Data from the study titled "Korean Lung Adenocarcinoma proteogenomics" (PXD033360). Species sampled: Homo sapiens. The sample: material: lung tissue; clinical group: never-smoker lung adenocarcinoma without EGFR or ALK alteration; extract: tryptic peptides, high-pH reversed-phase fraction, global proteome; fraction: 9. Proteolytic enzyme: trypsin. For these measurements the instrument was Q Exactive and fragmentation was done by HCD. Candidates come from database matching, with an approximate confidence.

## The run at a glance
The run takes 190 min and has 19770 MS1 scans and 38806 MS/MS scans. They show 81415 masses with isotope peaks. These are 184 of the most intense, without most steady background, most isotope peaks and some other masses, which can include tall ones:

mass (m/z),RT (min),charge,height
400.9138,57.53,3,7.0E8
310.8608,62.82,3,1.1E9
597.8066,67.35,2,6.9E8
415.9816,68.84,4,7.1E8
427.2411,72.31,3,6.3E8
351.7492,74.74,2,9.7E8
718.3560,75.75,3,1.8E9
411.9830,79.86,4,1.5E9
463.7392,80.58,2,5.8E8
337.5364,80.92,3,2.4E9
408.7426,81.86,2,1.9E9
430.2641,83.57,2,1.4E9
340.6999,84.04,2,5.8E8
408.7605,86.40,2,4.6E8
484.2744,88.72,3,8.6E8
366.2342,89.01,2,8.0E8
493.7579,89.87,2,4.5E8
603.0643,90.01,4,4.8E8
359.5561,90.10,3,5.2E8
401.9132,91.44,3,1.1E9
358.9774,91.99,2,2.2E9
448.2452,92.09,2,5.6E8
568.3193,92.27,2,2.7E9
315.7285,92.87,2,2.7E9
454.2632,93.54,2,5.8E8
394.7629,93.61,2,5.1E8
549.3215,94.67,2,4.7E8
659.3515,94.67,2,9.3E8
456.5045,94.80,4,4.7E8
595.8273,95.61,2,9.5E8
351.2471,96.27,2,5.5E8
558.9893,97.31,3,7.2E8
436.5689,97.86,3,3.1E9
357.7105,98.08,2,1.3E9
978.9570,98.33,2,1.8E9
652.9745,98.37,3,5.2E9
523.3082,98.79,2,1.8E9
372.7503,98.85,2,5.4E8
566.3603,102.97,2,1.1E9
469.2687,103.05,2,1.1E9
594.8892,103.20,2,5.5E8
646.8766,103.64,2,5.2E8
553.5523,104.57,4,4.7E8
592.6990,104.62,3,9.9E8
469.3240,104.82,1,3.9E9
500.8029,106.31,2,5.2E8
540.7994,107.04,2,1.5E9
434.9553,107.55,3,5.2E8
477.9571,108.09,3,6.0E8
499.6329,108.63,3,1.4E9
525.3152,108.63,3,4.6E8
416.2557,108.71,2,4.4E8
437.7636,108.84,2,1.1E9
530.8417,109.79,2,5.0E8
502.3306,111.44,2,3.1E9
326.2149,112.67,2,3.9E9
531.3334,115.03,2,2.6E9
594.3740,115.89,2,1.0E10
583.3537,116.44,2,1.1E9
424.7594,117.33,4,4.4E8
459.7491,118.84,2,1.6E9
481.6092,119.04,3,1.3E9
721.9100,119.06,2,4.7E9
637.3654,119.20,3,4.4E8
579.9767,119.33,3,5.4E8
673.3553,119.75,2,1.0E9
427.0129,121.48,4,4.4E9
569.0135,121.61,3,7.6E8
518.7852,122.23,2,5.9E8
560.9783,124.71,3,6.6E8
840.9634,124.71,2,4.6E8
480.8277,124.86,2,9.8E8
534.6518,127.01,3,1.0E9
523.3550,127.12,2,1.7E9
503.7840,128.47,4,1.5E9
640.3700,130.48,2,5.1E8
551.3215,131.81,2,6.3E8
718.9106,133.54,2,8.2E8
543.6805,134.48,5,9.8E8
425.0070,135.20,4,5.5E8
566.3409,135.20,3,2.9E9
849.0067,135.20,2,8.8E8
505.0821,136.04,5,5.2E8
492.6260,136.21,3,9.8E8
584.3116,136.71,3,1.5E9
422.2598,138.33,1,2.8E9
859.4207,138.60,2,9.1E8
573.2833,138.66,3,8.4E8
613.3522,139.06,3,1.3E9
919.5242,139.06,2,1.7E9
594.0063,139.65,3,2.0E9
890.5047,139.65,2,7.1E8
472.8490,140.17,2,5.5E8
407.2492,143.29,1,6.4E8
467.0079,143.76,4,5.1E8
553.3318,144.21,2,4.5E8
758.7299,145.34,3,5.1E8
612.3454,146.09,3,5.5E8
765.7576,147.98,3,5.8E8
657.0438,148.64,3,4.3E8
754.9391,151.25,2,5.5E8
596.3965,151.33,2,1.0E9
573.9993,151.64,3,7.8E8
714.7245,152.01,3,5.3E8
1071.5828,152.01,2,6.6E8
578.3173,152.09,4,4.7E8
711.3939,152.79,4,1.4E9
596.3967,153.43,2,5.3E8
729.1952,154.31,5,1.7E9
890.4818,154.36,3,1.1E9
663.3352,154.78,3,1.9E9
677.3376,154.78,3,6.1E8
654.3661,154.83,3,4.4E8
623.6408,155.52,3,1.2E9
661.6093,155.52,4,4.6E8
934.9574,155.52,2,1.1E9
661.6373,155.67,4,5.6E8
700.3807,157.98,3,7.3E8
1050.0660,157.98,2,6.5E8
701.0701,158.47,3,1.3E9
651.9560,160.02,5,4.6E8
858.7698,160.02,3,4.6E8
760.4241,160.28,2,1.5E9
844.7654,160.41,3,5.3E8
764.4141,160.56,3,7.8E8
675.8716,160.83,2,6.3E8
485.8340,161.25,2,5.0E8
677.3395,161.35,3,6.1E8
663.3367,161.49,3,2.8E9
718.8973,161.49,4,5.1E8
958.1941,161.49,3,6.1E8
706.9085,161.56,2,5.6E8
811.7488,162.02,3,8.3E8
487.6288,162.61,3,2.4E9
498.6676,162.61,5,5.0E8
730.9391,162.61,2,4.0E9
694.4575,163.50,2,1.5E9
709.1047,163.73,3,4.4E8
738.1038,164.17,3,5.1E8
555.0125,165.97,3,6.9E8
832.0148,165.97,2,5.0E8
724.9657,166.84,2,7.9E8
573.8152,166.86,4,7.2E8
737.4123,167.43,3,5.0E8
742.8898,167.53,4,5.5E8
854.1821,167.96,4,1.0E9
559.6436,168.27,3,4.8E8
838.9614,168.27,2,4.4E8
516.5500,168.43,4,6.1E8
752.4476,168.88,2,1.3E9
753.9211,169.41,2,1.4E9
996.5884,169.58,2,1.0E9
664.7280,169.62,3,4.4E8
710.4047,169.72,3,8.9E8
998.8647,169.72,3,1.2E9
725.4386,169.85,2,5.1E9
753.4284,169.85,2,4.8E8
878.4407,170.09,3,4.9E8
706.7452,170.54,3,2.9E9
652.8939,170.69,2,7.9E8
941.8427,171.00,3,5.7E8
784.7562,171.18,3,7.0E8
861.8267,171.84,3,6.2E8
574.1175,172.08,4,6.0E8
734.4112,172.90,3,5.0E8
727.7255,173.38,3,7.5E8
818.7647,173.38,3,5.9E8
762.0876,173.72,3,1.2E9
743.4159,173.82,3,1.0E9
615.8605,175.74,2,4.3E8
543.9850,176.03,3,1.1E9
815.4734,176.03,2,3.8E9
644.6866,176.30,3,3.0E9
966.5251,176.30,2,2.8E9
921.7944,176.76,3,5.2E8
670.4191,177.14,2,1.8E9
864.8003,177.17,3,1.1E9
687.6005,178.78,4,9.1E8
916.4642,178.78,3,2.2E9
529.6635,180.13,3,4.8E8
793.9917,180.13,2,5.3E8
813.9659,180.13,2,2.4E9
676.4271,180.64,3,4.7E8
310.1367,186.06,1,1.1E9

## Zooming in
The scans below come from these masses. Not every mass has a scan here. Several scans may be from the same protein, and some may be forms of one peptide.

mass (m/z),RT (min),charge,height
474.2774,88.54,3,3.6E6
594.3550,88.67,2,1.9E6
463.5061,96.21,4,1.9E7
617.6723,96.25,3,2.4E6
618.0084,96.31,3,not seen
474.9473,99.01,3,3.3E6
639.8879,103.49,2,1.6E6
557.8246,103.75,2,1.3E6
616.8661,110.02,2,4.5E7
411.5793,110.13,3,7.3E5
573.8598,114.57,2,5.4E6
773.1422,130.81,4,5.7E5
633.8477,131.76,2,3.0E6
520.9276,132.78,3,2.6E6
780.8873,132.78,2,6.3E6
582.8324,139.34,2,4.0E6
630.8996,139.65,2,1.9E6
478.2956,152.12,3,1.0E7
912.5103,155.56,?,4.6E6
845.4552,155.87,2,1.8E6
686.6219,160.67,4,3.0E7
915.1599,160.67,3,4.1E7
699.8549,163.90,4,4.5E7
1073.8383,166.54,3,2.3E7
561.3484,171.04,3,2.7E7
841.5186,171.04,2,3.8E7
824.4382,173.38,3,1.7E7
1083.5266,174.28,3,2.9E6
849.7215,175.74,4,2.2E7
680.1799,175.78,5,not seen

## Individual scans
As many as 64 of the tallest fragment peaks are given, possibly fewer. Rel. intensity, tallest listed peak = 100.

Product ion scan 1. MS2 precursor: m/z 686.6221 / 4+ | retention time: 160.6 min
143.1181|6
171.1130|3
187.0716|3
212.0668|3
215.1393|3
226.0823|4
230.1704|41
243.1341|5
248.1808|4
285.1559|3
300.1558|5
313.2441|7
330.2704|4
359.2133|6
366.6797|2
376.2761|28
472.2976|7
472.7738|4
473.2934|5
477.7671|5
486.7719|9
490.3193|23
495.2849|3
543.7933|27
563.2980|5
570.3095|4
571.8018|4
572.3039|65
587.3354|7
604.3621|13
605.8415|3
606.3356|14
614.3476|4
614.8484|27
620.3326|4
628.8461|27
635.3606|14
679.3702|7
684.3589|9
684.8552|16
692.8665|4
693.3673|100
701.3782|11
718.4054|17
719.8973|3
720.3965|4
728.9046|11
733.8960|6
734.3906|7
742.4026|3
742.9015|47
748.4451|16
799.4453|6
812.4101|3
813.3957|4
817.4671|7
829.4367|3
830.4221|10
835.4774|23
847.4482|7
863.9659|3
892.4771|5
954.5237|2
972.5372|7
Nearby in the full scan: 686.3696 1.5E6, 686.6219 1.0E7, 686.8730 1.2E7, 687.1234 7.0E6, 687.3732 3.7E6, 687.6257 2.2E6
Peptide candidates: {"[TMT6plex]-ELYLSHNGIEVIEGLENNNK[TMT6plex]": "very strong"}
Source protein: Protein phosphatase 1 regulatory subunit 7 (PPP1R7, Q15435)
Assigned peaks:
- 143.1181: int. GI-28
- 171.1130: int. GI
- 187.0716: int. EG
- 215.1393: int. IE-28
- 230.1704: cleaved tag
- 243.1341: int. IE
- 285.1559: int. NGI
- 300.1558: int. GIE
- 359.2133: b1
- 376.2761: y1
- 472.2976: b2
- 473.2934: y2-17
- 477.7671: b6-18^2
- 486.7719: b6^2
- 490.3193: y2
- 543.7933: b7^2
- 563.2980: b8-18^2
- 572.3039: b8^2
- 587.3354: y3-17
- 604.3621: y3
- 620.3326: b9-17^2
- 628.8461: b9^2
- 635.3606: b3
- 684.3589: b10-18^2
- 684.8552: b10-17^2
- 693.3673: b10^2
- 701.3782: y4-17
- 718.4054: y4
- 733.8960: b11-18^2
- 734.3906: b11-17^2
- 742.9015: b11^2
- 748.4451: b4
- 799.4453: b12^2
- 817.4671: b5-18
- 830.4221: y5-17
- 835.4774: b5
- 847.4482: y5
- 863.9659: b13^2
- 892.4771: b14^2
- 954.5237: b6-18
- 972.5372: b6

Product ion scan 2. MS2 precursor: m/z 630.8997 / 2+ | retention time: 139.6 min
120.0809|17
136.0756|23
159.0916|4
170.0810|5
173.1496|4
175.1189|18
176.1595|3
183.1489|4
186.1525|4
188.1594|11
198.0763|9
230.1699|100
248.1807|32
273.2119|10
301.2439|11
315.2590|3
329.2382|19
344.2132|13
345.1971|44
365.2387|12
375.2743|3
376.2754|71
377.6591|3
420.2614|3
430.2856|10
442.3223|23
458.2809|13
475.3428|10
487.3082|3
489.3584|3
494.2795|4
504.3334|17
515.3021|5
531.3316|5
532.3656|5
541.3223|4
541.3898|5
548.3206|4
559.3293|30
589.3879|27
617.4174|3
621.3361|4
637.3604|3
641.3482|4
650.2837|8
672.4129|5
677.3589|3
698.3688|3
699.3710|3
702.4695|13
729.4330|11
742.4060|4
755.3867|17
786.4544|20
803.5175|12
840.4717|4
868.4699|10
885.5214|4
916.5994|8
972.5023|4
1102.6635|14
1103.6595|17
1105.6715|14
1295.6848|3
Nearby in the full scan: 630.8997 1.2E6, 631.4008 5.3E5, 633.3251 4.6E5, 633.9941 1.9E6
Peptide candidates: {"[TMT6plex]-DLTLGGVK[TMT6plex]": "very strong"}
Source protein: DNA-directed RNA polymerase III subunit RPC4 (POLR3D, P05423)
Assigned peaks:
- 230.1699: cleaved tag
- 345.1971: b1
- 376.2754: y1
- 430.2856: a2
- 458.2809: b2
- 475.3428: y2
- 531.3316: a3
- 532.3656: y3
- 541.3223: b3-18
- 559.3293: b3
- 589.3879: y4
- 672.4129: b4
- 702.4695: y5
- 729.4330: b5
- 786.4544: b6
- 803.5175: y6
- 885.5214: b7
- 916.5994: y7

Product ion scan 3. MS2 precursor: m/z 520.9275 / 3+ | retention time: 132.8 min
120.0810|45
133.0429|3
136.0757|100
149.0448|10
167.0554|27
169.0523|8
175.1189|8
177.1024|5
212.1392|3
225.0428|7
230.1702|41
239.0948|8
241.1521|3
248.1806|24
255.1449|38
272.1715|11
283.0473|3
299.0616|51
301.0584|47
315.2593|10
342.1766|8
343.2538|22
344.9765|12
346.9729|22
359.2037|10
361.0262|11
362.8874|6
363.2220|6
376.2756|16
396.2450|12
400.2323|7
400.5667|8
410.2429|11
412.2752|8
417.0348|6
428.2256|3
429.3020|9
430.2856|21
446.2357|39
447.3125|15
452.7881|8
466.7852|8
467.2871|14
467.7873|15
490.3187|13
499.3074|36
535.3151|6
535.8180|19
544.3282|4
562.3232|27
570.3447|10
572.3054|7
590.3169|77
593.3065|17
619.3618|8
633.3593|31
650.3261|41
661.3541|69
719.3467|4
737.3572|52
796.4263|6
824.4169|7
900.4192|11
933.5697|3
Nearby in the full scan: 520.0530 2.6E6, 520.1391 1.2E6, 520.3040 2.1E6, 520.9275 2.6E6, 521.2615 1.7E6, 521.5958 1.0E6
Peptide candidates: {"[TMT6plex]-LSC[Carbamidomethyl]AYSGFSSPR": "very strong"}
Source protein: Junctional adhesion molecule A (F11R, Q9Y624)
Assigned peaks:
- 120.0810: immonium F
- 133.0429: immonium C(cam)
- 136.0757: immonium Y
- 175.1189: y1
- 230.1702: cleaved tag
- 255.1449: y2-17
- 272.1715: y2
- 315.2593: a1
- 342.1766: y3-17
- 343.2538: b1
- 359.2037: y3
- 412.2752: b2-18
- 428.2256: y4-18
- 430.2856: b2
- 446.2357: y4
- 562.3232: a3
- 572.3054: b3-18
- 590.3169: b3
- 593.3065: y5
- 633.3593: a4
- 650.3261: y6
- 661.3541: b4
- 719.3467: y7-18
- 737.3572: y7
- 796.4263: a5
- 824.4169: b5
- 900.4192: y8

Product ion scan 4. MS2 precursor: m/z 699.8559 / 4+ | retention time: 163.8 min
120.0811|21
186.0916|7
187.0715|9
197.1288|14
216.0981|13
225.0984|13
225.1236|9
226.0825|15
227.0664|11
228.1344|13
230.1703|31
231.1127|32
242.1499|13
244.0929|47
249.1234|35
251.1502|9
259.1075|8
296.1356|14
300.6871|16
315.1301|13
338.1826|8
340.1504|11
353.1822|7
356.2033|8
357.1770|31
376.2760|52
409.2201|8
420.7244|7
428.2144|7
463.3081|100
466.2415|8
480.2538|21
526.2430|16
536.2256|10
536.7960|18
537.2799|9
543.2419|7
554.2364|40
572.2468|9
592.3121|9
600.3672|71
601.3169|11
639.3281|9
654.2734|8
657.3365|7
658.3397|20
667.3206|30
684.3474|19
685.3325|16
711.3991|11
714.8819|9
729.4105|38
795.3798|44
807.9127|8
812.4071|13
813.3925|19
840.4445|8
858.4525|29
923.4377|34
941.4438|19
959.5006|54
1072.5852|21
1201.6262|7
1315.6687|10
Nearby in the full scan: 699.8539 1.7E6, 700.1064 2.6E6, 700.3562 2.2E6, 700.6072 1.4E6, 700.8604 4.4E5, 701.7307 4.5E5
Peptide candidates: {"EFASHLQQLQDALNELTEEHSK[TMT6plex]": "very strong"}
Source protein: Nuclear mitotic apparatus protein 1 (NUMA1, Q14980)
Assigned peaks:
- 120.0811: immonium F
- 187.0715: int. DA
- 216.0981: int. QD-28
- 225.0984: int. SH
- 228.1344: int. LN
- 230.1703: cleaved tag
- 242.1499: int. LQ
- 244.0929: int. QD
- 249.1234: a2
- 251.1502: int. HL
- 259.1075: b2-18
- 296.1356: int. ASH
- 300.6871: y3^2
- 315.1301: int. QDA
- 338.1826: int. SHL
- 356.2033: y4-18^2
- 357.1770: int. LQD
- 376.2760: y1
- 409.2201: int. ASHL
- 420.7244: y5-18^2
- 428.2144: int. LQDA
- 463.3081: y2
- 466.2415: int. SHLQ
- 480.2538: y6^2
- 536.7960: y7^2
- 554.2364: b5-18
- 572.2468: b5
- 592.3121: y8-18^2
- 600.3672: y3
- 601.3169: y8^2
- 657.3365: a6
- 658.3397: y9^2
- 667.3206: b6-18
- 685.3325: b6
- 711.3991: y4-18
- 714.8819: y10^2
- 729.4105: y4
- 795.3798: b7-18
- 807.9127: y12^2
- 813.3925: b7
- 840.4445: y5-18
- 858.4525: y5
- 923.4377: b8-18
- 941.4438: b8
- 959.5006: y6
- 1072.5852: y7
- 1201.6262: y8
- 1315.6687: y9

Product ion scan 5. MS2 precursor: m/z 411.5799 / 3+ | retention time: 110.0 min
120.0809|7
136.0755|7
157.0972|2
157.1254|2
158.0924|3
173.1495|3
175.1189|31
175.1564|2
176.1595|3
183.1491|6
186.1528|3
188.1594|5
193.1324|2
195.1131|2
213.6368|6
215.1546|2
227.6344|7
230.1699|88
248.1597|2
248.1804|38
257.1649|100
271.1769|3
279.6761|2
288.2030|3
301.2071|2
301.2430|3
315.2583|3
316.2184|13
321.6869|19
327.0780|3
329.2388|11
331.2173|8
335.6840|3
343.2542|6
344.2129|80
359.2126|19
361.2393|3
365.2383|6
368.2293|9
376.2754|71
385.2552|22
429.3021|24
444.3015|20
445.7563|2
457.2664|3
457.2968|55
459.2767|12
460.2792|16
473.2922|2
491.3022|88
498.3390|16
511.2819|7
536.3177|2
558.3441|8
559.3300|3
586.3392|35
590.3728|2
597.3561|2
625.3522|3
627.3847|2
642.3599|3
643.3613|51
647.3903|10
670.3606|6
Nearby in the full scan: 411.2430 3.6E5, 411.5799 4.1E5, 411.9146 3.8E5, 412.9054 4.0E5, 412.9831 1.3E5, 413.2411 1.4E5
Peptide candidates: {"[TMT6plex]-NIEGVDK[TMT6plex]": "very strong"}
Source protein: Protein phosphatase 1 regulatory subunit 7 (PPP1R7, Q15435)
Assigned peaks:
- 157.0972: int. GV
- 230.1699: cleaved tag
- 316.2184: a1
- 344.2129: b1
- 376.2754: y1
- 429.3021: a2
- 457.2968: b2
- 473.2922: y2-18
- 491.3022: y2
- 558.3441: a3
- 586.3392: b3
- 590.3728: y3
- 625.3522: b4-18
- 643.3613: b4
- 647.3903: y4

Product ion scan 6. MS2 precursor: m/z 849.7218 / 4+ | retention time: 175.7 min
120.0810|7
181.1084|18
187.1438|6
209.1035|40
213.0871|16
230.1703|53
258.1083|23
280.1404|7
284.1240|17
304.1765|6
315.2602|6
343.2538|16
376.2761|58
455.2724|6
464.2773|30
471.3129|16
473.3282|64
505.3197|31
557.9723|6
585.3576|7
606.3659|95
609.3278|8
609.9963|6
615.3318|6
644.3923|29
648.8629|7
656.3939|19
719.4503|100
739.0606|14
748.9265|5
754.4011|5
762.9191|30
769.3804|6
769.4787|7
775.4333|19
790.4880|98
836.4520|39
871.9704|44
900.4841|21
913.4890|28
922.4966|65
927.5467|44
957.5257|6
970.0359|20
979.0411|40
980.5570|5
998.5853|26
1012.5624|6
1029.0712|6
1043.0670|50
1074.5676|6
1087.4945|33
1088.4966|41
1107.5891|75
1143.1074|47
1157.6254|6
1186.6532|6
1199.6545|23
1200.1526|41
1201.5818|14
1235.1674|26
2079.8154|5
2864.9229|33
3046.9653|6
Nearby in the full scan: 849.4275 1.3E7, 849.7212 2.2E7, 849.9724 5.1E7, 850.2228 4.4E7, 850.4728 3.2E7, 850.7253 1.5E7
Peptide candidates: {"[TMT6plex]-LQNALNEQRVEFATLQEALAHALTEK[TMT6plex]": "very strong"}
Source protein: Nuclear mitotic apparatus protein 1 (NUMA1, Q14980)
Assigned peaks:
- 120.0810: immonium F
- 181.1084: int. AH-28
- 209.1035: int. AH
- 230.1703: cleaved tag
- 258.1083: int. EQ
- 280.1404: int. AHA
- 315.2602: a1
- 343.2538: b1
- 376.2761: y1
- 455.2724: y6-18^2
- 464.2773: y6^2
- 471.3129: b2
- 505.3197: y2
- 585.3576: b3
- 606.3659: y3
- 648.8629: b9^2
- 656.3939: b4
- 719.4503: y4
- 754.4011: b11-17^2
- 762.9191: b11^2
- 769.4787: b5
- 790.4880: y5
- 836.4520: b12^2
- 871.9704: b13^2
- 913.4890: b14-18^2
- 922.4966: b14^2
- 927.5467: y6
- 970.0359: b15-18^2
- 979.0411: b15^2
- 998.5853: y7
- 1012.5624: b7
- 1043.0670: b16^2
- 1107.5891: b17^2
- 1143.1074: b18^2
- 1199.6545: b19^2
- 1200.1526: b19^2 isotope
- 1235.1674: b20^2

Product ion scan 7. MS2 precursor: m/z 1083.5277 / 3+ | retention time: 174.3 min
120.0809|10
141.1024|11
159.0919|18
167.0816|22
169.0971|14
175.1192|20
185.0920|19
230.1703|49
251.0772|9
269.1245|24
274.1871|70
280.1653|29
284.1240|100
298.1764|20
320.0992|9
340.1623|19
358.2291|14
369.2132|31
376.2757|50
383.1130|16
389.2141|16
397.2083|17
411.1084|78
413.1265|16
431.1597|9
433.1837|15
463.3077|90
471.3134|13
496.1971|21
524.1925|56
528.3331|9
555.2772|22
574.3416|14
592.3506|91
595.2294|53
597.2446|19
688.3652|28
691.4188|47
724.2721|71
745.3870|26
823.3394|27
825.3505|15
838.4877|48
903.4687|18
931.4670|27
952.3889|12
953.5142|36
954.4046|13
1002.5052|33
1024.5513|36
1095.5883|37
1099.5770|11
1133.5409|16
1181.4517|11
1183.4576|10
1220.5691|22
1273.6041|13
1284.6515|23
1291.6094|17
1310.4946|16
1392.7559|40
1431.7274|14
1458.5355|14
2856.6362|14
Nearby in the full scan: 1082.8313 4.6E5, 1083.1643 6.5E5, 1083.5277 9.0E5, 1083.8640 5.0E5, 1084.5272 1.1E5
Peptide candidates: {"[TMT6plex]-QLGC[Carbamidomethyl]GWAMSAPGNAWFGQGSGPIALDDVR at M+1": "very strong"}
Source protein: Scavenger receptor cysteine-rich domain-containing protein DMBT1 (DMBT1, Q9UGM3)
Assigned peaks:
- 120.0809: immonium F
- 159.0919: immonium W
- 175.1192: y1
- 230.1703: cleaved tag
- 269.1245: int. PGN
- 274.1871: y2
- 340.1623: int. APGN
- 358.2291: b1
- 389.2141: y3
- 471.3134: b2
- 528.3331: b3
- 688.3652: b4
- 745.3870: b5
- 903.4687: a6
- 931.4670: b6
- 1002.5052: b7
- 1024.5513: y10-18
- 1099.5770: y11
- 1133.5409: b8
- 1220.5691: b9
- 1273.6041: b10-18
- 1284.6515: y13
- 1291.6094: b10
- 1431.7274: y14

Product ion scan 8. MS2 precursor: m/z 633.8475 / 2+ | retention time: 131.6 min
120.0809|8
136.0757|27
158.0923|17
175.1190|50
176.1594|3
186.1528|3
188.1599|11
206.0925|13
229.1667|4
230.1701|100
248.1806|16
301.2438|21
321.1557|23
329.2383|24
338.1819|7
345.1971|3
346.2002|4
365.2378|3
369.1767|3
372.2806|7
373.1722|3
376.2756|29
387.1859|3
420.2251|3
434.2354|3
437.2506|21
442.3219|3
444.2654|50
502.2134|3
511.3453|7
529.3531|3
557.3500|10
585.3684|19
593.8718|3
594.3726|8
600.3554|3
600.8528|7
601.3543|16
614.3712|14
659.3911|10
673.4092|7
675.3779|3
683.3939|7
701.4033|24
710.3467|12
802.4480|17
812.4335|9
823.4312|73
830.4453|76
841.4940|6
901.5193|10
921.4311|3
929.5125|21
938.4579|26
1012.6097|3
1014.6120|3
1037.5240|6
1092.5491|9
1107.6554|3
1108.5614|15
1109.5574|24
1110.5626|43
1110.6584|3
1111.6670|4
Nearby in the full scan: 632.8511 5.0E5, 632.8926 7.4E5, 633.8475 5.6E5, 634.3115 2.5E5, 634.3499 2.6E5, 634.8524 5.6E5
Peptide candidates: {"[TMT6plex]-VDLGSEVYR": "very strong"}
Source protein: PDZ and LIM domain protein 4 (PDLIM4, P50479)
Assigned peaks:
- 136.0757: immonium Y
- 158.0923: y1-17
- 175.1190: y1
- 230.1701: cleaved tag
- 301.2438: a1
- 321.1557: y2-17
- 329.2383: b1
- 338.1819: y2
- 373.1722: int. DLGS
- 387.1859: int. LGSE
- 420.2251: y3-17
- 437.2506: y3
- 444.2654: b2
- 529.3531: a3
- 557.3500: b3
- 614.3712: b4
- 673.4092: a5
- 683.3939: b5-18
- 701.4033: b5
- 710.3467: y6
- 802.4480: a6
- 812.4335: b6-18
- 823.4312: y7
- 830.4453: b6
- 901.5193: a7
- 921.4311: y8-17
- 929.5125: b7
- 938.4579: y8

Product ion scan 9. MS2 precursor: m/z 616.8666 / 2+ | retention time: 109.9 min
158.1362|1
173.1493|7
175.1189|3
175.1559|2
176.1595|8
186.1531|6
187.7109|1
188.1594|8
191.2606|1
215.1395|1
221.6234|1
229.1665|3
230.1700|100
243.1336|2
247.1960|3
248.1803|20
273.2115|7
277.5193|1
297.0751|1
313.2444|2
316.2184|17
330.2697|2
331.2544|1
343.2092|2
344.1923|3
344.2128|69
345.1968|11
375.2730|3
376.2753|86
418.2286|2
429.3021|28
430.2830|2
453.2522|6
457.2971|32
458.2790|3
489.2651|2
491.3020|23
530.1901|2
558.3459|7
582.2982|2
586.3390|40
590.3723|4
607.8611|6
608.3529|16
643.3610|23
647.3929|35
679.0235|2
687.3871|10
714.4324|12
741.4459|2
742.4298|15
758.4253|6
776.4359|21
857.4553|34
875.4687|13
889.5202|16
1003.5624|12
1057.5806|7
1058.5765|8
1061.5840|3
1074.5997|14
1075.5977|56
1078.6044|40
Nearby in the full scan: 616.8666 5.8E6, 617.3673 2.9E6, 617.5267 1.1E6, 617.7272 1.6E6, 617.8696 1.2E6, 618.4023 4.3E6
The same neutral mass as scan 5, at another charge and at about the same time. Recurring here: that scan's b1, b2, b3, b4, y1, y2, y3 and y4.
Peptide candidates: {"[TMT6plex]-NIEGVDK[TMT6plex]": "very strong"}
Source protein: Protein phosphatase 1 regulatory subunit 7 (PPP1R7, Q15435)
Assigned peaks:
- 215.1395: int. IE-28
- 230.1700: cleaved tag
- 243.1336: int. IE
- 316.2184: a1
- 344.2128: b1
- 376.2753: y1
- 429.3021: a2
- 457.2971: b2
- 491.3020: y2
- 558.3459: a3
- 586.3390: b3
- 590.3723: y3
- 607.8611: precursor-18^2
- 608.3529: precursor-17^2
- 643.3610: b4
- 647.3929: y4
- 714.4324: a5
- 742.4298: b5
- 758.4253: y5-18
- 776.4359: y5
- 857.4553: b6
- 889.5202: y6

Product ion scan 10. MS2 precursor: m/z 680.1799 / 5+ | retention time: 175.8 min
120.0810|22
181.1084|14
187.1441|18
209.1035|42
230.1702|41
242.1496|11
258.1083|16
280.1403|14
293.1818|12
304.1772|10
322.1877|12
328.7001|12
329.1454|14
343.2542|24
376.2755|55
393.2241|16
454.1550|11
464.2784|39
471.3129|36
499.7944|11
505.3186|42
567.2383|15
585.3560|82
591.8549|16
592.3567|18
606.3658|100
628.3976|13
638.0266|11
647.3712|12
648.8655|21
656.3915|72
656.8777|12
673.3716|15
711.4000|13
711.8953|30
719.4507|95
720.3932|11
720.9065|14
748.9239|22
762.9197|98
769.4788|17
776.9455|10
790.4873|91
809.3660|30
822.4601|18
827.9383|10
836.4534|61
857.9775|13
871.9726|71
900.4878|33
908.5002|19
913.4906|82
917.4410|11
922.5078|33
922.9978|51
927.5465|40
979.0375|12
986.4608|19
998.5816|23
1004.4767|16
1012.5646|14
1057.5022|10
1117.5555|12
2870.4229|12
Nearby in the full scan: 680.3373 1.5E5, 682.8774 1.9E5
Peptide candidates: {"[TMT6plex]-LQNALNEQRVEFATLQEALAHALTEK[TMT6plex] at M+1": "very strong"}
Source protein: Nuclear mitotic apparatus protein 1 (NUMA1, Q14980)
Assigned peaks:
- 120.0810: immonium F
- 181.1084: int. AH-28
- 209.1035: int. AH
- 230.1702: cleaved tag
- 242.1496: int. LQ
- 258.1083: int. EQ
- 280.1403: int. AHA
- 322.1877: int. LAH
- 329.1454: int. QEA
- 343.2542: b1
- 376.2755: y1
- 393.2241: int. ALAH
- 464.2784: y6^2
- 471.3129: b2
- 499.7944: y7^2
- 505.3186: y2
- 585.3560: b3
- 591.8549: y9^2
- 592.3567: y9^2 isotope
- 606.3658: y3
- 628.3976: a4
- 647.3712: y10-18^2
- 648.8655: b9^2
- 656.3915: b4
- 711.4000: y11-18^2
- 711.8953: y11-17^2
- 719.4507: y4
- 762.9197: b11^2
- 769.4788: b5
- 776.9455: y12^2
- 790.4873: y5
- 827.9383: b12-17^2
- 836.4534: b12^2
- 871.9726: b13^2
- 913.4906: b14-18^2
- 927.5465: y6
- 979.0375: b15^2
- 998.5816: y7
- 1012.5646: b7

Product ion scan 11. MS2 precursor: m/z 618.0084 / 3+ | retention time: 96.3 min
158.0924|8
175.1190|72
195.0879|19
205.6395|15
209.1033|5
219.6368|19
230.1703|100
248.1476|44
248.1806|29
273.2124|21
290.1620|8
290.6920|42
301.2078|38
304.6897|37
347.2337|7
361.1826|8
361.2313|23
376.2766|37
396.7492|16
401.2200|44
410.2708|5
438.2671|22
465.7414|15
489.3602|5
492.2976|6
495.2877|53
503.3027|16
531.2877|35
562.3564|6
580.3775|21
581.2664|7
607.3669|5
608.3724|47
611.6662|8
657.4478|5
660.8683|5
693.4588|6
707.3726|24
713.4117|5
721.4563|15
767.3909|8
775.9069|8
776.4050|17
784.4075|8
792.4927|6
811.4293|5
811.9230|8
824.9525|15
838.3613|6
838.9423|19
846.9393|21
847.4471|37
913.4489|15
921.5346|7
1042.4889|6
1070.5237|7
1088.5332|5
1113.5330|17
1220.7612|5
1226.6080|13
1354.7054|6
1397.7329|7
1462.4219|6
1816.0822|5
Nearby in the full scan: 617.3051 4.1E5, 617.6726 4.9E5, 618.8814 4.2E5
Peptide candidates: {"[TMT6plex]-AHGLLAEENRGLGER at M+1": "very strong"}
Source protein: Nuclear mitotic apparatus protein 1 (NUMA1, Q14980)
Assigned peaks:
- 158.0924: y1-17
- 175.1190: y1
- 195.0879: int. HG
- 219.6368: b2^2
- 230.1703: cleaved tag
- 248.1476: b3^2
- 273.2124: a1
- 301.2078: b1
- 304.6897: b4^2
- 361.1826: y3
- 361.2313: b5^2
- 396.7492: b6^2
- 401.2200: y7^2
- 410.2708: a2
- 438.2671: b2
- 465.7414: y8^2
- 495.2877: b3
- 531.2877: y5
- 580.3775: a4
- 608.3724: b4
- 611.6662: precursor-18^3
- 660.8683: b10^2
- 693.4588: a5
- 707.3726: y13^2
- 721.4563: b5
- 767.3909: y14-17^2
- 775.9069: y14^2
- 776.4050: y14^2 isotope
- 784.4075: y7-17
- 792.4927: b6
- 838.9423: b14^2
- 913.4489: y8-17
- 921.5346: b7
- 1042.4889: y9-17
- 1113.5330: y10-17
- 1226.6080: y11-17

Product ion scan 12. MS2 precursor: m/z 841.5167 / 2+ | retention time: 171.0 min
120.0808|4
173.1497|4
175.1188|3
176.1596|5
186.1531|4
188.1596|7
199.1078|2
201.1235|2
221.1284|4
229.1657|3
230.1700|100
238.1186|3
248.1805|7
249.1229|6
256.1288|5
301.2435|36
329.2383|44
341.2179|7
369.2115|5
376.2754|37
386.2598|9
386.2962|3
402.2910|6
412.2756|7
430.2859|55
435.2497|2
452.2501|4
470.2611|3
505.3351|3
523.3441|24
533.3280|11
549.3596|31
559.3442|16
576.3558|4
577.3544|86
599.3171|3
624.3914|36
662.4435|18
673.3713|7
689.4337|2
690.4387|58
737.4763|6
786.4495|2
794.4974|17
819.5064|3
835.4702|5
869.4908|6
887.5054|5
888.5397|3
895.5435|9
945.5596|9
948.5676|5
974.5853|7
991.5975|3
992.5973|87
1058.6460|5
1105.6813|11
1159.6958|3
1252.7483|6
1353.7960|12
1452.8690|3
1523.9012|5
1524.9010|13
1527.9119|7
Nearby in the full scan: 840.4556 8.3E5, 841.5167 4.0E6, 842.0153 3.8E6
Peptide candidates: {"[TMT6plex]-VTFLPTGITFK[TMT6plex]": "very strong"}
Source protein: Junctional adhesion molecule A (F11R, Q9Y624)
Assigned peaks:
- 120.0808: immonium F
- 199.1078: int. PT
- 221.1284: int. TF-28
- 230.1700: cleaved tag
- 238.1186: int. PTG-18
- 249.1229: int. TF
- 256.1288: int. PTG
- 301.2435: a1
- 329.2383: b1
- 369.2115: int. LPTG
- 376.2754: y1
- 402.2910: a2
- 412.2756: b2-18
- 430.2859: b2
- 470.2611: int. PTGIT
- 505.3351: y2-18
- 523.3441: y2
- 549.3596: a3
- 559.3442: b3-18
- 577.3544: b3
- 624.3914: y3
- 662.4435: a4
- 690.4387: b4
- 737.4763: y4
- 794.4974: y5
- 888.5397: b6
- 895.5435: y6
- 945.5596: b7
- 974.5853: y7-18
- 992.5973: y7
- 1058.6460: b8
- 1105.6813: y8
- 1159.6958: b9
- 1252.7483: y9
- 1353.7960: y10

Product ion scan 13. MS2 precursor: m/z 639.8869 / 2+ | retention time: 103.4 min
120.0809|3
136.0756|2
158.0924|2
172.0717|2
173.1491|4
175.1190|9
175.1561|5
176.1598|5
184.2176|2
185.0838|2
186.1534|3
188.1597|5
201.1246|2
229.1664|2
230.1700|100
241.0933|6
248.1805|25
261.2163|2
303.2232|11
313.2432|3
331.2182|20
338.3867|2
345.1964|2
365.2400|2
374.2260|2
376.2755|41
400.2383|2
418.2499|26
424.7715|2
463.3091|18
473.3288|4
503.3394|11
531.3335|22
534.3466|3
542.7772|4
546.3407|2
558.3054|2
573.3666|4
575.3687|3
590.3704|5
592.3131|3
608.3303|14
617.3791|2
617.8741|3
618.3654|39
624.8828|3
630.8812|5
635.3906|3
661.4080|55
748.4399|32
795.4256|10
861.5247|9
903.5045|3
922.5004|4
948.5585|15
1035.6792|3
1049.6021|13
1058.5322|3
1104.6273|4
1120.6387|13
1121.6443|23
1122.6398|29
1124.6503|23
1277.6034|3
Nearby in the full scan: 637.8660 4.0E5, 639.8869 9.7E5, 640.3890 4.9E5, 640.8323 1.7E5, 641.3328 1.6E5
Peptide candidates: {"[TMT6plex]-TSLSPTSK[TMT6plex]": "very strong"}
Source protein: EH domain-binding protein 1 (EHBP1, Q8NDI1)
Assigned peaks:
- 201.1246: int. SL
- 230.1700: cleaved tag
- 303.2232: a1
- 331.2182: b1
- 376.2755: y1
- 400.2383: b2-18
- 418.2499: b2
- 463.3091: y2
- 503.3394: a3
- 531.3335: b3
- 546.3407: y3-18
- 590.3704: a4
- 618.3654: b4
- 630.8812: precursor-18^2
- 661.4080: y4
- 748.4399: y5
- 861.5247: y6
- 903.5045: b7
- 948.5585: y7

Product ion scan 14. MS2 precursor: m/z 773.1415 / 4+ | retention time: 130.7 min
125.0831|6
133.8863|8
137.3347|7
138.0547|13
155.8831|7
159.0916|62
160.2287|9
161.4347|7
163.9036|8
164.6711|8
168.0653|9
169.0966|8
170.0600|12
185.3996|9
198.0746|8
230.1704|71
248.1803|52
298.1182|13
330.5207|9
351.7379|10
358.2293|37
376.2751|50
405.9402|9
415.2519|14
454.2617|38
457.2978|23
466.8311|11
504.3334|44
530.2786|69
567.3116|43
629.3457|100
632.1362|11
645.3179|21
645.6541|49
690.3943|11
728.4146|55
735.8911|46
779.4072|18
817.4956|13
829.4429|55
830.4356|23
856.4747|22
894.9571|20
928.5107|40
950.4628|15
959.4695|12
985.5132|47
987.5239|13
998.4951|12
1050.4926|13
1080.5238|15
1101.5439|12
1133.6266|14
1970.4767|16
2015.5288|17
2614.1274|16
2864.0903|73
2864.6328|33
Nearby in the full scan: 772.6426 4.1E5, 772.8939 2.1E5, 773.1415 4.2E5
Peptide candidates: {"[TMT6plex]-GQDVVQEWQETSPTREEPAGEQK[TMT6plex] at M+3": "strong"}
Source protein: Microtubule-associated protein 1A (MAP1A, P78559)
Assigned peaks:
- 159.0916: immonium W
- 230.1704: cleaved tag
- 376.2751: y1
- 415.2519: b2
- 504.3334: y2
- 530.2786: b3
- 629.3457: b4
- 690.3943: y4
- 728.4146: b5
- 735.8911: y11^2
- 779.4072: y12^2
- 856.4747: b6
- 985.5132: b7
- 987.5239: y7

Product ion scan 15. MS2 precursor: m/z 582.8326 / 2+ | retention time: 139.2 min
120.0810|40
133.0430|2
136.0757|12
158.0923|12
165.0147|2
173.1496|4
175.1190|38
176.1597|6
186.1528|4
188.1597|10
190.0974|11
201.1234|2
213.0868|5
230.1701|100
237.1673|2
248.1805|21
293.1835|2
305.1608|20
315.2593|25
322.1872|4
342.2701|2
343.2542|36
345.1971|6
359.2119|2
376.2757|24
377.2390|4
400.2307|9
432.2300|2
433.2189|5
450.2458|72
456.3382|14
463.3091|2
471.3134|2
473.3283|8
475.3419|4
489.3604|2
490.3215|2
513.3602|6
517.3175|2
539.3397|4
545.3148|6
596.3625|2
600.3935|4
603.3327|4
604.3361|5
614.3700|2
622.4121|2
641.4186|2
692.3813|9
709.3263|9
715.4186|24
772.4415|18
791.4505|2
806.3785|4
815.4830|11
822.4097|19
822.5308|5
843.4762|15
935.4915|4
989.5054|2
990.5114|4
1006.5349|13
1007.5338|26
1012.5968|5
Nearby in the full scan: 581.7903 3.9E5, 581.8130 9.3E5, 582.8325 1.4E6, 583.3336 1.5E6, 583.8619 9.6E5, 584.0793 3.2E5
Peptide candidates: {"[TMT6plex]-ILGSDGAFR": "very strong"}
Source protein: Integrin alpha-2 (ITGA2, P17301)
Assigned peaks:
- 120.0810: immonium F
- 158.0923: y1-17
- 175.1190: y1
- 230.1701: cleaved tag
- 305.1608: y2-17
- 315.2593: a1
- 322.1872: y2
- 343.2542: b1
- 433.2189: y4-17
- 450.2458: y4
- 456.3382: b2
- 513.3602: b3
- 600.3935: b4
- 709.3263: y7
- 715.4186: b5
- 772.4415: b6
- 815.4830: a7
- 822.4097: y8
- 843.4762: b7

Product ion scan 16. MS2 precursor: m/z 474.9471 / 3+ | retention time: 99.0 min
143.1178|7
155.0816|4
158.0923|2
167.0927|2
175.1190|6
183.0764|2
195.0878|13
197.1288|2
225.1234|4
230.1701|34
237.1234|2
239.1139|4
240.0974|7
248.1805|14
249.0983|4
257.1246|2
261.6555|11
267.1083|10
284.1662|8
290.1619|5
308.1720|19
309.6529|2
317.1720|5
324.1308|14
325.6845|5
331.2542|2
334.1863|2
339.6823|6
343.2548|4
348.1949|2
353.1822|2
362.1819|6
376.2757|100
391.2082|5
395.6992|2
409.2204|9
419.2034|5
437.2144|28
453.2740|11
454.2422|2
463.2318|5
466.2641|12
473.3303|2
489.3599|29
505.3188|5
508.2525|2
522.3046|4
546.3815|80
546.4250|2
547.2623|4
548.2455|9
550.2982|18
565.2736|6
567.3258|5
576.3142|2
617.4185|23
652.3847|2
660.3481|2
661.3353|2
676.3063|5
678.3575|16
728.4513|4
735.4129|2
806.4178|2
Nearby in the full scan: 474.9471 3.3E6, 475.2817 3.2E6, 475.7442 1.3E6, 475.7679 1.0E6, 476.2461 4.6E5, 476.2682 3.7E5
Peptide candidates: {"LGHELQQAGLK[TMT6plex]": "very strong"}
Source protein: Nuclear mitotic apparatus protein 1 (NUMA1, Q14980)
Assigned peaks:
- 143.1178: a2
- 167.0927: int. GH-28
- 195.0878: int. GH
- 230.1701: cleaved tag
- 239.1139: int. HE-28
- 249.0983: int. HE-18
- 257.1246: int. QQ
- 267.1083: int. HE
- 290.1619: b3-18
- 308.1720: b3
- 324.1308: int. GHE
- 339.6823: b6^2
- 376.2757: y1
- 409.2204: a4
- 419.2034: b4-18
- 437.2144: b4
- 489.3599: y2
- 508.2525: int. HELQ
- 522.3046: a5
- 546.3815: y3
- 550.2982: b5
- 617.4185: y4
- 660.3481: b6-18
- 661.3353: b6-17
- 678.3575: b6
- 728.4513: y5-17
- 806.4178: b7

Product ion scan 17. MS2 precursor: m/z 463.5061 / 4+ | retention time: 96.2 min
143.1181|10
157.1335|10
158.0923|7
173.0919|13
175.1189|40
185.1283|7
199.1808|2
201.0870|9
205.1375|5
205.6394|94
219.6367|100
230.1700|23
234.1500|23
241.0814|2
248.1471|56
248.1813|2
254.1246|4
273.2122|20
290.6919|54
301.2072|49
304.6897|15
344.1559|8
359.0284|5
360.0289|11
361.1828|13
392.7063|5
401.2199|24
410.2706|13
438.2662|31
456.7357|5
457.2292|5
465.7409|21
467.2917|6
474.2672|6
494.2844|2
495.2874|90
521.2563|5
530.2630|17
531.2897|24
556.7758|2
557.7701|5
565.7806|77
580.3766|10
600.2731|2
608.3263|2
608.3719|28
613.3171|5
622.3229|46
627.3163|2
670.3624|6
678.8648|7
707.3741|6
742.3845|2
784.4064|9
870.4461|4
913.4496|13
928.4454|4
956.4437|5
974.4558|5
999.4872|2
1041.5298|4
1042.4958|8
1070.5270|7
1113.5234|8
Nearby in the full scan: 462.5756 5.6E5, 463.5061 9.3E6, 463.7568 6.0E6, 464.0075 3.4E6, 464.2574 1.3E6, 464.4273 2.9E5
Peptide candidates: {"[TMT6plex]-AHGLLAEENRGLGER": "very strong"}
Source protein: Nuclear mitotic apparatus protein 1 (NUMA1, Q14980)
Assigned peaks:
- 157.1335: int. LA-28
- 158.0923: y1-17
- 173.0919: int. AE-28
- 175.1189: y1
- 185.1283: int. LA
- 201.0870: int. AE
- 219.6367: b2^2
- 230.1700: cleaved tag
- 248.1471: b3^2
- 273.2122: a1
- 301.2072: b1
- 304.6897: b4^2
- 344.1559: y3-17
- 361.1828: y3
- 392.7063: y7-17^2
- 401.2199: y7^2
- 410.2706: a2
- 438.2662: b2
- 456.7357: y8-18^2
- 457.2292: y8-17^2
- 465.7409: y8^2
- 467.2917: a3
- 474.2672: y4
- 495.2874: b3
- 521.2563: y9-18^2
- 530.2630: y9^2
- 531.2897: y5
- 556.7758: y10-18^2
- 565.7806: y10^2
- 580.3766: a4
- 608.3719: b4
- 613.3171: y11-18^2
- 622.3229: y11^2
- 670.3624: y6-17
- 678.8648: y12^2
- 707.3741: y13^2
- 784.4064: y7-17
- 913.4496: y8-17
- 1042.4958: y9-17
- 1113.5234: y10-17

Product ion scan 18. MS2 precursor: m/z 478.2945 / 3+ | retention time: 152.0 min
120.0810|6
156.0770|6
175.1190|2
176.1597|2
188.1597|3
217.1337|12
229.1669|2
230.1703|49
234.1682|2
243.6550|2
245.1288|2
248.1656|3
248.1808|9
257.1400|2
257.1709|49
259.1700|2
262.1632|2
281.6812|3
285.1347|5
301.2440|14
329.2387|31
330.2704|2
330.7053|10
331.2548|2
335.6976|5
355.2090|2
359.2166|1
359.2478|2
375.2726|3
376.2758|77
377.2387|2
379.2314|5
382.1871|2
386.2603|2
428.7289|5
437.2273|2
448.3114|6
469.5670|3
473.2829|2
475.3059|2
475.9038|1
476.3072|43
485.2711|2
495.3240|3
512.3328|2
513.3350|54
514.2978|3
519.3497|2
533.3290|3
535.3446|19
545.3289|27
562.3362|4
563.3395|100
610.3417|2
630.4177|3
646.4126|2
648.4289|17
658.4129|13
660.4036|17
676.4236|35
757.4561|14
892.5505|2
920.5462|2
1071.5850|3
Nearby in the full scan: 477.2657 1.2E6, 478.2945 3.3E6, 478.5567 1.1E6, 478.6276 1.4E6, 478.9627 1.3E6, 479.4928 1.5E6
Peptide candidates: {"[TMT6plex]-VFSIPFHK[TMT6plex]": "very strong"}
Source protein: Integrin alpha-2 (ITGA2, P17301)
Assigned peaks:
- 120.0810: immonium F
- 217.1337: int. PF-28
- 230.1703: cleaved tag
- 245.1288: int. PF
- 257.1400: int. FH-28
- 257.1709: y2^2
- 285.1347: int. FH
- 301.2440: a1
- 329.2387: b1
- 330.7053: y3^2
- 359.2478: y1-17
- 376.2758: y1
- 379.2314: y4^2
- 382.1871: int. PFH
- 448.3114: a2
- 476.3072: b2
- 495.3240: y2-18
- 513.3350: y2
- 535.3446: a3
- 545.3289: b3-18
- 563.3395: b3
- 648.4289: a4
- 658.4129: b4-18
- 660.4036: y3
- 676.4236: b4
- 757.4561: y4
- 892.5505: a6
- 920.5462: b6

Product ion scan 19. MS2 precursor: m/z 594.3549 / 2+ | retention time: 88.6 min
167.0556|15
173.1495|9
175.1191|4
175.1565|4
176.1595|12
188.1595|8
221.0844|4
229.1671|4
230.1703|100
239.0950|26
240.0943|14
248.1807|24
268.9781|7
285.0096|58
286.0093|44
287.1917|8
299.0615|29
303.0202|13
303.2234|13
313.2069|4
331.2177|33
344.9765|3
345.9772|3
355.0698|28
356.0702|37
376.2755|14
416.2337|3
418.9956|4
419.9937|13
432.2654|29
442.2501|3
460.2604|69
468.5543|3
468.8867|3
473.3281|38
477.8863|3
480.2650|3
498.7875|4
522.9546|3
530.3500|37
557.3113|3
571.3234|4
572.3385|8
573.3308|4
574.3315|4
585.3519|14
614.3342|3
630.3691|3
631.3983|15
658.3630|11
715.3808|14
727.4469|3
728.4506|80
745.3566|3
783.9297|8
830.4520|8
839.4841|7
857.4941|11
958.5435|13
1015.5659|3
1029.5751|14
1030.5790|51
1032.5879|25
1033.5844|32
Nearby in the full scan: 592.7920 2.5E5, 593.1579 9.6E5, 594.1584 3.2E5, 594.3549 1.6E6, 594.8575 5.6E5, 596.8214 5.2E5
Peptide candidates: {"[TMT6plex]-TEPTGPK[TMT6plex]": "very strong"}
Source protein: Nuclear mitotic apparatus protein 1 (NUMA1, Q14980)
Assigned peaks:
- 230.1703: cleaved tag
- 303.2234: a1
- 331.2177: b1
- 376.2755: y1
- 432.2654: a2
- 442.2501: b2-18
- 460.2604: b2
- 473.3281: y2
- 530.3500: y3
- 557.3113: b3
- 585.3519: precursor-18^2
- 630.3691: a4
- 631.3983: y4
- 658.3630: b4
- 715.3808: b5
- 728.4506: y5
- 839.4841: y6-18
- 857.4941: y6

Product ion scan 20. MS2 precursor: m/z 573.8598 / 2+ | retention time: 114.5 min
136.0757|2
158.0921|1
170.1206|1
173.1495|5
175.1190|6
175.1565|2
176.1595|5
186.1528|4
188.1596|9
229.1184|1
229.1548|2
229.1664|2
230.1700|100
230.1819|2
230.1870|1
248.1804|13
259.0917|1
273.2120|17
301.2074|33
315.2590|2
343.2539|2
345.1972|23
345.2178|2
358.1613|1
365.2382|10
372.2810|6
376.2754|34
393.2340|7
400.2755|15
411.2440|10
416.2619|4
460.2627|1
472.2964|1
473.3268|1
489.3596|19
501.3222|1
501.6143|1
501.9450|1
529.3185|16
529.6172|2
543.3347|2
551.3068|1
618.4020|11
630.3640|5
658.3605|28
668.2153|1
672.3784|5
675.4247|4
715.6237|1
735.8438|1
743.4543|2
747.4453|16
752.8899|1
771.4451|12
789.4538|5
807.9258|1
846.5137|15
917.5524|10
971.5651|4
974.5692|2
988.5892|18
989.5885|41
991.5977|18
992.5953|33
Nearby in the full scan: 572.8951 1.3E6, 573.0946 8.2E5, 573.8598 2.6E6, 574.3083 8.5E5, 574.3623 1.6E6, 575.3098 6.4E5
Peptide candidates: no reliable match

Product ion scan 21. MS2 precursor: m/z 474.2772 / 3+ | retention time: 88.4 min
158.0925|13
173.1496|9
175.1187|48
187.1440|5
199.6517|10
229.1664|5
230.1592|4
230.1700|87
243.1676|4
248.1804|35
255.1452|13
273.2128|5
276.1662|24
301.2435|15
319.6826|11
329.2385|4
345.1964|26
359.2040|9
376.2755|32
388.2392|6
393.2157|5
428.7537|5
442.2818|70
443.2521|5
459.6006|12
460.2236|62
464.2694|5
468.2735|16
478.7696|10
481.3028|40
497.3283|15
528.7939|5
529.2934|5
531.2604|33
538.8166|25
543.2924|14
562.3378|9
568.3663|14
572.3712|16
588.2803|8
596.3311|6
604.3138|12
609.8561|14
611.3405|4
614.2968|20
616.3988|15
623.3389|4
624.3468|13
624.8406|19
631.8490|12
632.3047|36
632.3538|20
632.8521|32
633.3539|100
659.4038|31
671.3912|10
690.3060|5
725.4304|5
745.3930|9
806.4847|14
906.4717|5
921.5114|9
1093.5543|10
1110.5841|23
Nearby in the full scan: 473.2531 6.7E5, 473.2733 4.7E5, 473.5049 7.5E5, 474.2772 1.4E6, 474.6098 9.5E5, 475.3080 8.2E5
Peptide candidates: {"[TMT6plex]-DDATLSGK[TMT6plex]R": "very strong"}
Source protein: 28 kDa heat- and acid-stable phosphoprotein (PDAP1, Q13442)
Assigned peaks:
- 158.0925: y1-17
- 175.1187: y1
- 230.1700: cleaved tag
- 345.1964: b1
- 460.2236: b2
- 468.2735: precursor-18^3
- 481.3028: y7^2
- 531.2604: b3
- 538.8166: y8^2
- 572.3712: y3-17
- 604.3138: a4
- 614.2968: b4-18
- 632.3047: b4
- 659.4038: y4-17
- 745.3930: b5

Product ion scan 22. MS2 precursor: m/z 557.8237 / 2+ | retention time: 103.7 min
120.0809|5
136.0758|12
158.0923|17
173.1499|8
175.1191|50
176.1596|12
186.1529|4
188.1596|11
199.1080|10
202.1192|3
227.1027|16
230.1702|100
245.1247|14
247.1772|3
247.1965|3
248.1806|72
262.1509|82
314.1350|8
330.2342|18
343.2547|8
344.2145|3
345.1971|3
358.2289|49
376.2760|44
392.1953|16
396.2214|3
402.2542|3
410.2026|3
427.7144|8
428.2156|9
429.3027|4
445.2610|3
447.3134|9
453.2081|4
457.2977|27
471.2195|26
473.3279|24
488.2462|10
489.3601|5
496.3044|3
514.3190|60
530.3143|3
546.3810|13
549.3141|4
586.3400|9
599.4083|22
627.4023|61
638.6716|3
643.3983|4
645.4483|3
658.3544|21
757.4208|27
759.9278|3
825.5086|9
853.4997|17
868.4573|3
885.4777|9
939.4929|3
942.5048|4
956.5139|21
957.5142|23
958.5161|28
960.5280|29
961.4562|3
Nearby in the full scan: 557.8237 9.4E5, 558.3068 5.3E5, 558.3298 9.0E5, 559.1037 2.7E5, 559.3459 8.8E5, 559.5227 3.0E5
Peptide candidates: {"[TMT6plex]-QVGLPESR": "very strong"}
Source protein: Phosphatidate phosphatase LPIN3 (LPIN3, Q9BQK8)
Assigned peaks:
- 158.0923: y1-17
- 175.1191: y1
- 199.1080: int. PE-28
- 227.1027: int. PE
- 230.1702: cleaved tag
- 245.1247: y2-17
- 262.1509: y2
- 314.1350: int. PES
- 330.2342: a1
- 358.2289: b1
- 429.3027: a2
- 457.2977: b2
- 471.2195: y4-17
- 488.2462: y4
- 496.3044: b3-18
- 514.3190: b3
- 549.3141: precursor-17^2
- 599.4083: a4
- 627.4023: b4
- 658.3544: y6
- 757.4208: y7
- 825.5086: a6
- 853.4997: b6

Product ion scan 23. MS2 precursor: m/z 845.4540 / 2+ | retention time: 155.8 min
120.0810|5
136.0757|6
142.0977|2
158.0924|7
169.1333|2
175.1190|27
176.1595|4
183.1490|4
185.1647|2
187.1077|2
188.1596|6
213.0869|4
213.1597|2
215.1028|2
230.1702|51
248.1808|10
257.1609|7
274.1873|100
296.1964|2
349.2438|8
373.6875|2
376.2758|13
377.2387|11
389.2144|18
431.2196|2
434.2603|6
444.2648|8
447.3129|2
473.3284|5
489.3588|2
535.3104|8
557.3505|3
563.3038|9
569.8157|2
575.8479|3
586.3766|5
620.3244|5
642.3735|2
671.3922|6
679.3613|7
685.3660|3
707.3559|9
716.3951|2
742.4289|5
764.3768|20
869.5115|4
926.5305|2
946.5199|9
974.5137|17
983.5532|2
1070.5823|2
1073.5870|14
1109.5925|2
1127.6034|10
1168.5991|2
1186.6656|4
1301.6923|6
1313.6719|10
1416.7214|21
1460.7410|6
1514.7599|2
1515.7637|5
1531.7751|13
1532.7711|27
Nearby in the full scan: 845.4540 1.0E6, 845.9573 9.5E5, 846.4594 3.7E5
Peptide candidates: {"[TMT6plex]-FGQ[Deamidated]GSGPIVLDDVR": "very strong"}
Source protein: Scavenger receptor cysteine-rich domain-containing protein DMBT1 (DMBT1, Q9UGM3)
Assigned peaks:
- 120.0810: immonium F
- 158.0924: y1-17
- 175.1190: y1
- 185.1647: int. IV-28
- 187.1077: int. DV-28
- 213.1597: int. IV
- 215.1028: int. DV
- 230.1702: cleaved tag
- 257.1609: y2-17
- 274.1873: y2
- 349.2438: a1
- 377.2387: b1
- 389.2144: y3
- 434.2603: b2
- 535.3104: a3
- 563.3038: b3
- 620.3244: b4
- 679.3613: a5
- 707.3559: b5
- 716.3951: y6
- 764.3768: b6
- 926.5305: y8
- 946.5199: a8
- 974.5137: b8
- 983.5532: y9
- 1070.5823: y10
- 1073.5870: b9
- 1109.5925: y11-18
- 1127.6034: y11
- 1186.6656: b10
- 1301.6923: b11
- 1313.6719: y13
- 1416.7214: b12

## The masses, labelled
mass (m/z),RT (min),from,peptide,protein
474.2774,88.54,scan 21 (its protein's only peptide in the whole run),[TMT6plex]-DDATLSGK[TMT6plex]R,PDAP1 (rests on one peptide)
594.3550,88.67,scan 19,[TMT6plex]-TEPTGPK[TMT6plex],NUMA1
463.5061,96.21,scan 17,[TMT6plex]-AHGLLAEENRGLGER,NUMA1
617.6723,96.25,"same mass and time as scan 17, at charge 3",[TMT6plex]-AHGLLAEENRGLGER,NUMA1
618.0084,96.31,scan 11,[TMT6plex]-AHGLLAEENRGLGER at M+1,NUMA1
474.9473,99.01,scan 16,LGHELQQAGLK[TMT6plex],NUMA1
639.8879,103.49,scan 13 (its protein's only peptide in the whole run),[TMT6plex]-TSLSPTSK[TMT6plex],EHBP1 (rests on one peptide)
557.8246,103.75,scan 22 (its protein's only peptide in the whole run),[TMT6plex]-QVGLPESR,LPIN3 (rests on one peptide)
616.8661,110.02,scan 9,[TMT6plex]-NIEGVDK[TMT6plex],PPP1R7
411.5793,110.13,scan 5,[TMT6plex]-NIEGVDK[TMT6plex],PPP1R7
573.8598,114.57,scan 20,no label,-
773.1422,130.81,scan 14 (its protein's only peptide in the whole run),[TMT6plex]-GQDVVQEWQETSPTREEPAGEQK[TMT6plex] at M+3,MAP1A (rests on one peptide)
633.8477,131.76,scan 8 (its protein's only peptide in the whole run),[TMT6plex]-VDLGSEVYR,PDLIM4 (rests on one peptide)
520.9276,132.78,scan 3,[TMT6plex]-LSC[Carbamidomethyl]AYSGFSSPR,F11R
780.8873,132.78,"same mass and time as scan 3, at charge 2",[TMT6plex]-LSC[Carbamidomethyl]AYSGFSSPR,F11R
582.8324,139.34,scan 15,[TMT6plex]-ILGSDGAFR,ITGA2
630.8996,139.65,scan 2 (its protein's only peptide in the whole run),[TMT6plex]-DLTLGGVK[TMT6plex],POLR3D (rests on one peptide)
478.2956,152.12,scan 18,[TMT6plex]-VFSIPFHK[TMT6plex],ITGA2
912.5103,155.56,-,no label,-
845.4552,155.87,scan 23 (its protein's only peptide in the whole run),[TMT6plex]-FGQ[Deamidated]GSGPIVLDDVR,DMBT1 (rests on one peptide)
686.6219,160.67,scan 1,[TMT6plex]-ELYLSHNGIEVIEGLENNNK[TMT6plex],PPP1R7
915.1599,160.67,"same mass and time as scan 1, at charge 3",[TMT6plex]-ELYLSHNGIEVIEGLENNNK[TMT6plex],PPP1R7
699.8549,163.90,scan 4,EFASHLQQLQDALNELTEEHSK[TMT6plex],NUMA1
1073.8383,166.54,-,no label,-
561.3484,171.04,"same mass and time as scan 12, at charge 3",[TMT6plex]-VTFLPTGITFK[TMT6plex],F11R
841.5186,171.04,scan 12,[TMT6plex]-VTFLPTGITFK[TMT6plex],F11R
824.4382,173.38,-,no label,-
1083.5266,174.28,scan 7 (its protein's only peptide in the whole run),[TMT6plex]-QLGC[Carbamidomethyl]GWAMSAPGNAWFGQGSGPIALDDVR at M+1,DMBT1 (rests on one peptide)
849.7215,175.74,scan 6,[TMT6plex]-LQNALNEQRVEFATLQEALAHALTEK[TMT6plex],NUMA1
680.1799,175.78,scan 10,[TMT6plex]-LQNALNEQRVEFATLQEALAHALTEK[TMT6plex] at M+1,NUMA1

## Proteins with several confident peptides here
- Scans 1, 5 and 9: 2 peptides of Protein phosphatase 1 regulatory subunit 7 (PPP1R7, Q15435). These scans cover residues 156-162 and 256-275 of its 360 residues.
- Scans 3 and 12: 2 peptides of Junctional adhesion molecule A (F11R, Q9Y624). These scans cover residues 48-59 and 87-97 of its 299 residues.
- Scans 4, 6, 10, 11, 16, 17 and 19: 5 peptides of Nuclear mitotic apparatus protein 1 (NUMA1, Q14980). These scans cover residues 329-350, 1034-1059, 1115-1121, 1443-1457 and 1655-1665 of its 2115 residues.
- Scans 7 and 23: 2 peptides of Scavenger receptor cysteine-rich domain-containing protein DMBT1 (DMBT1, Q9UGM3). These scans cover residues 142-170 and 289-302 of its 2413 residues.
- Scans 15 and 18: 2 peptides of Integrin alpha-2 (ITGA2, P17301). These scans cover residues 604-612 and 780-787 of its 1181 residues.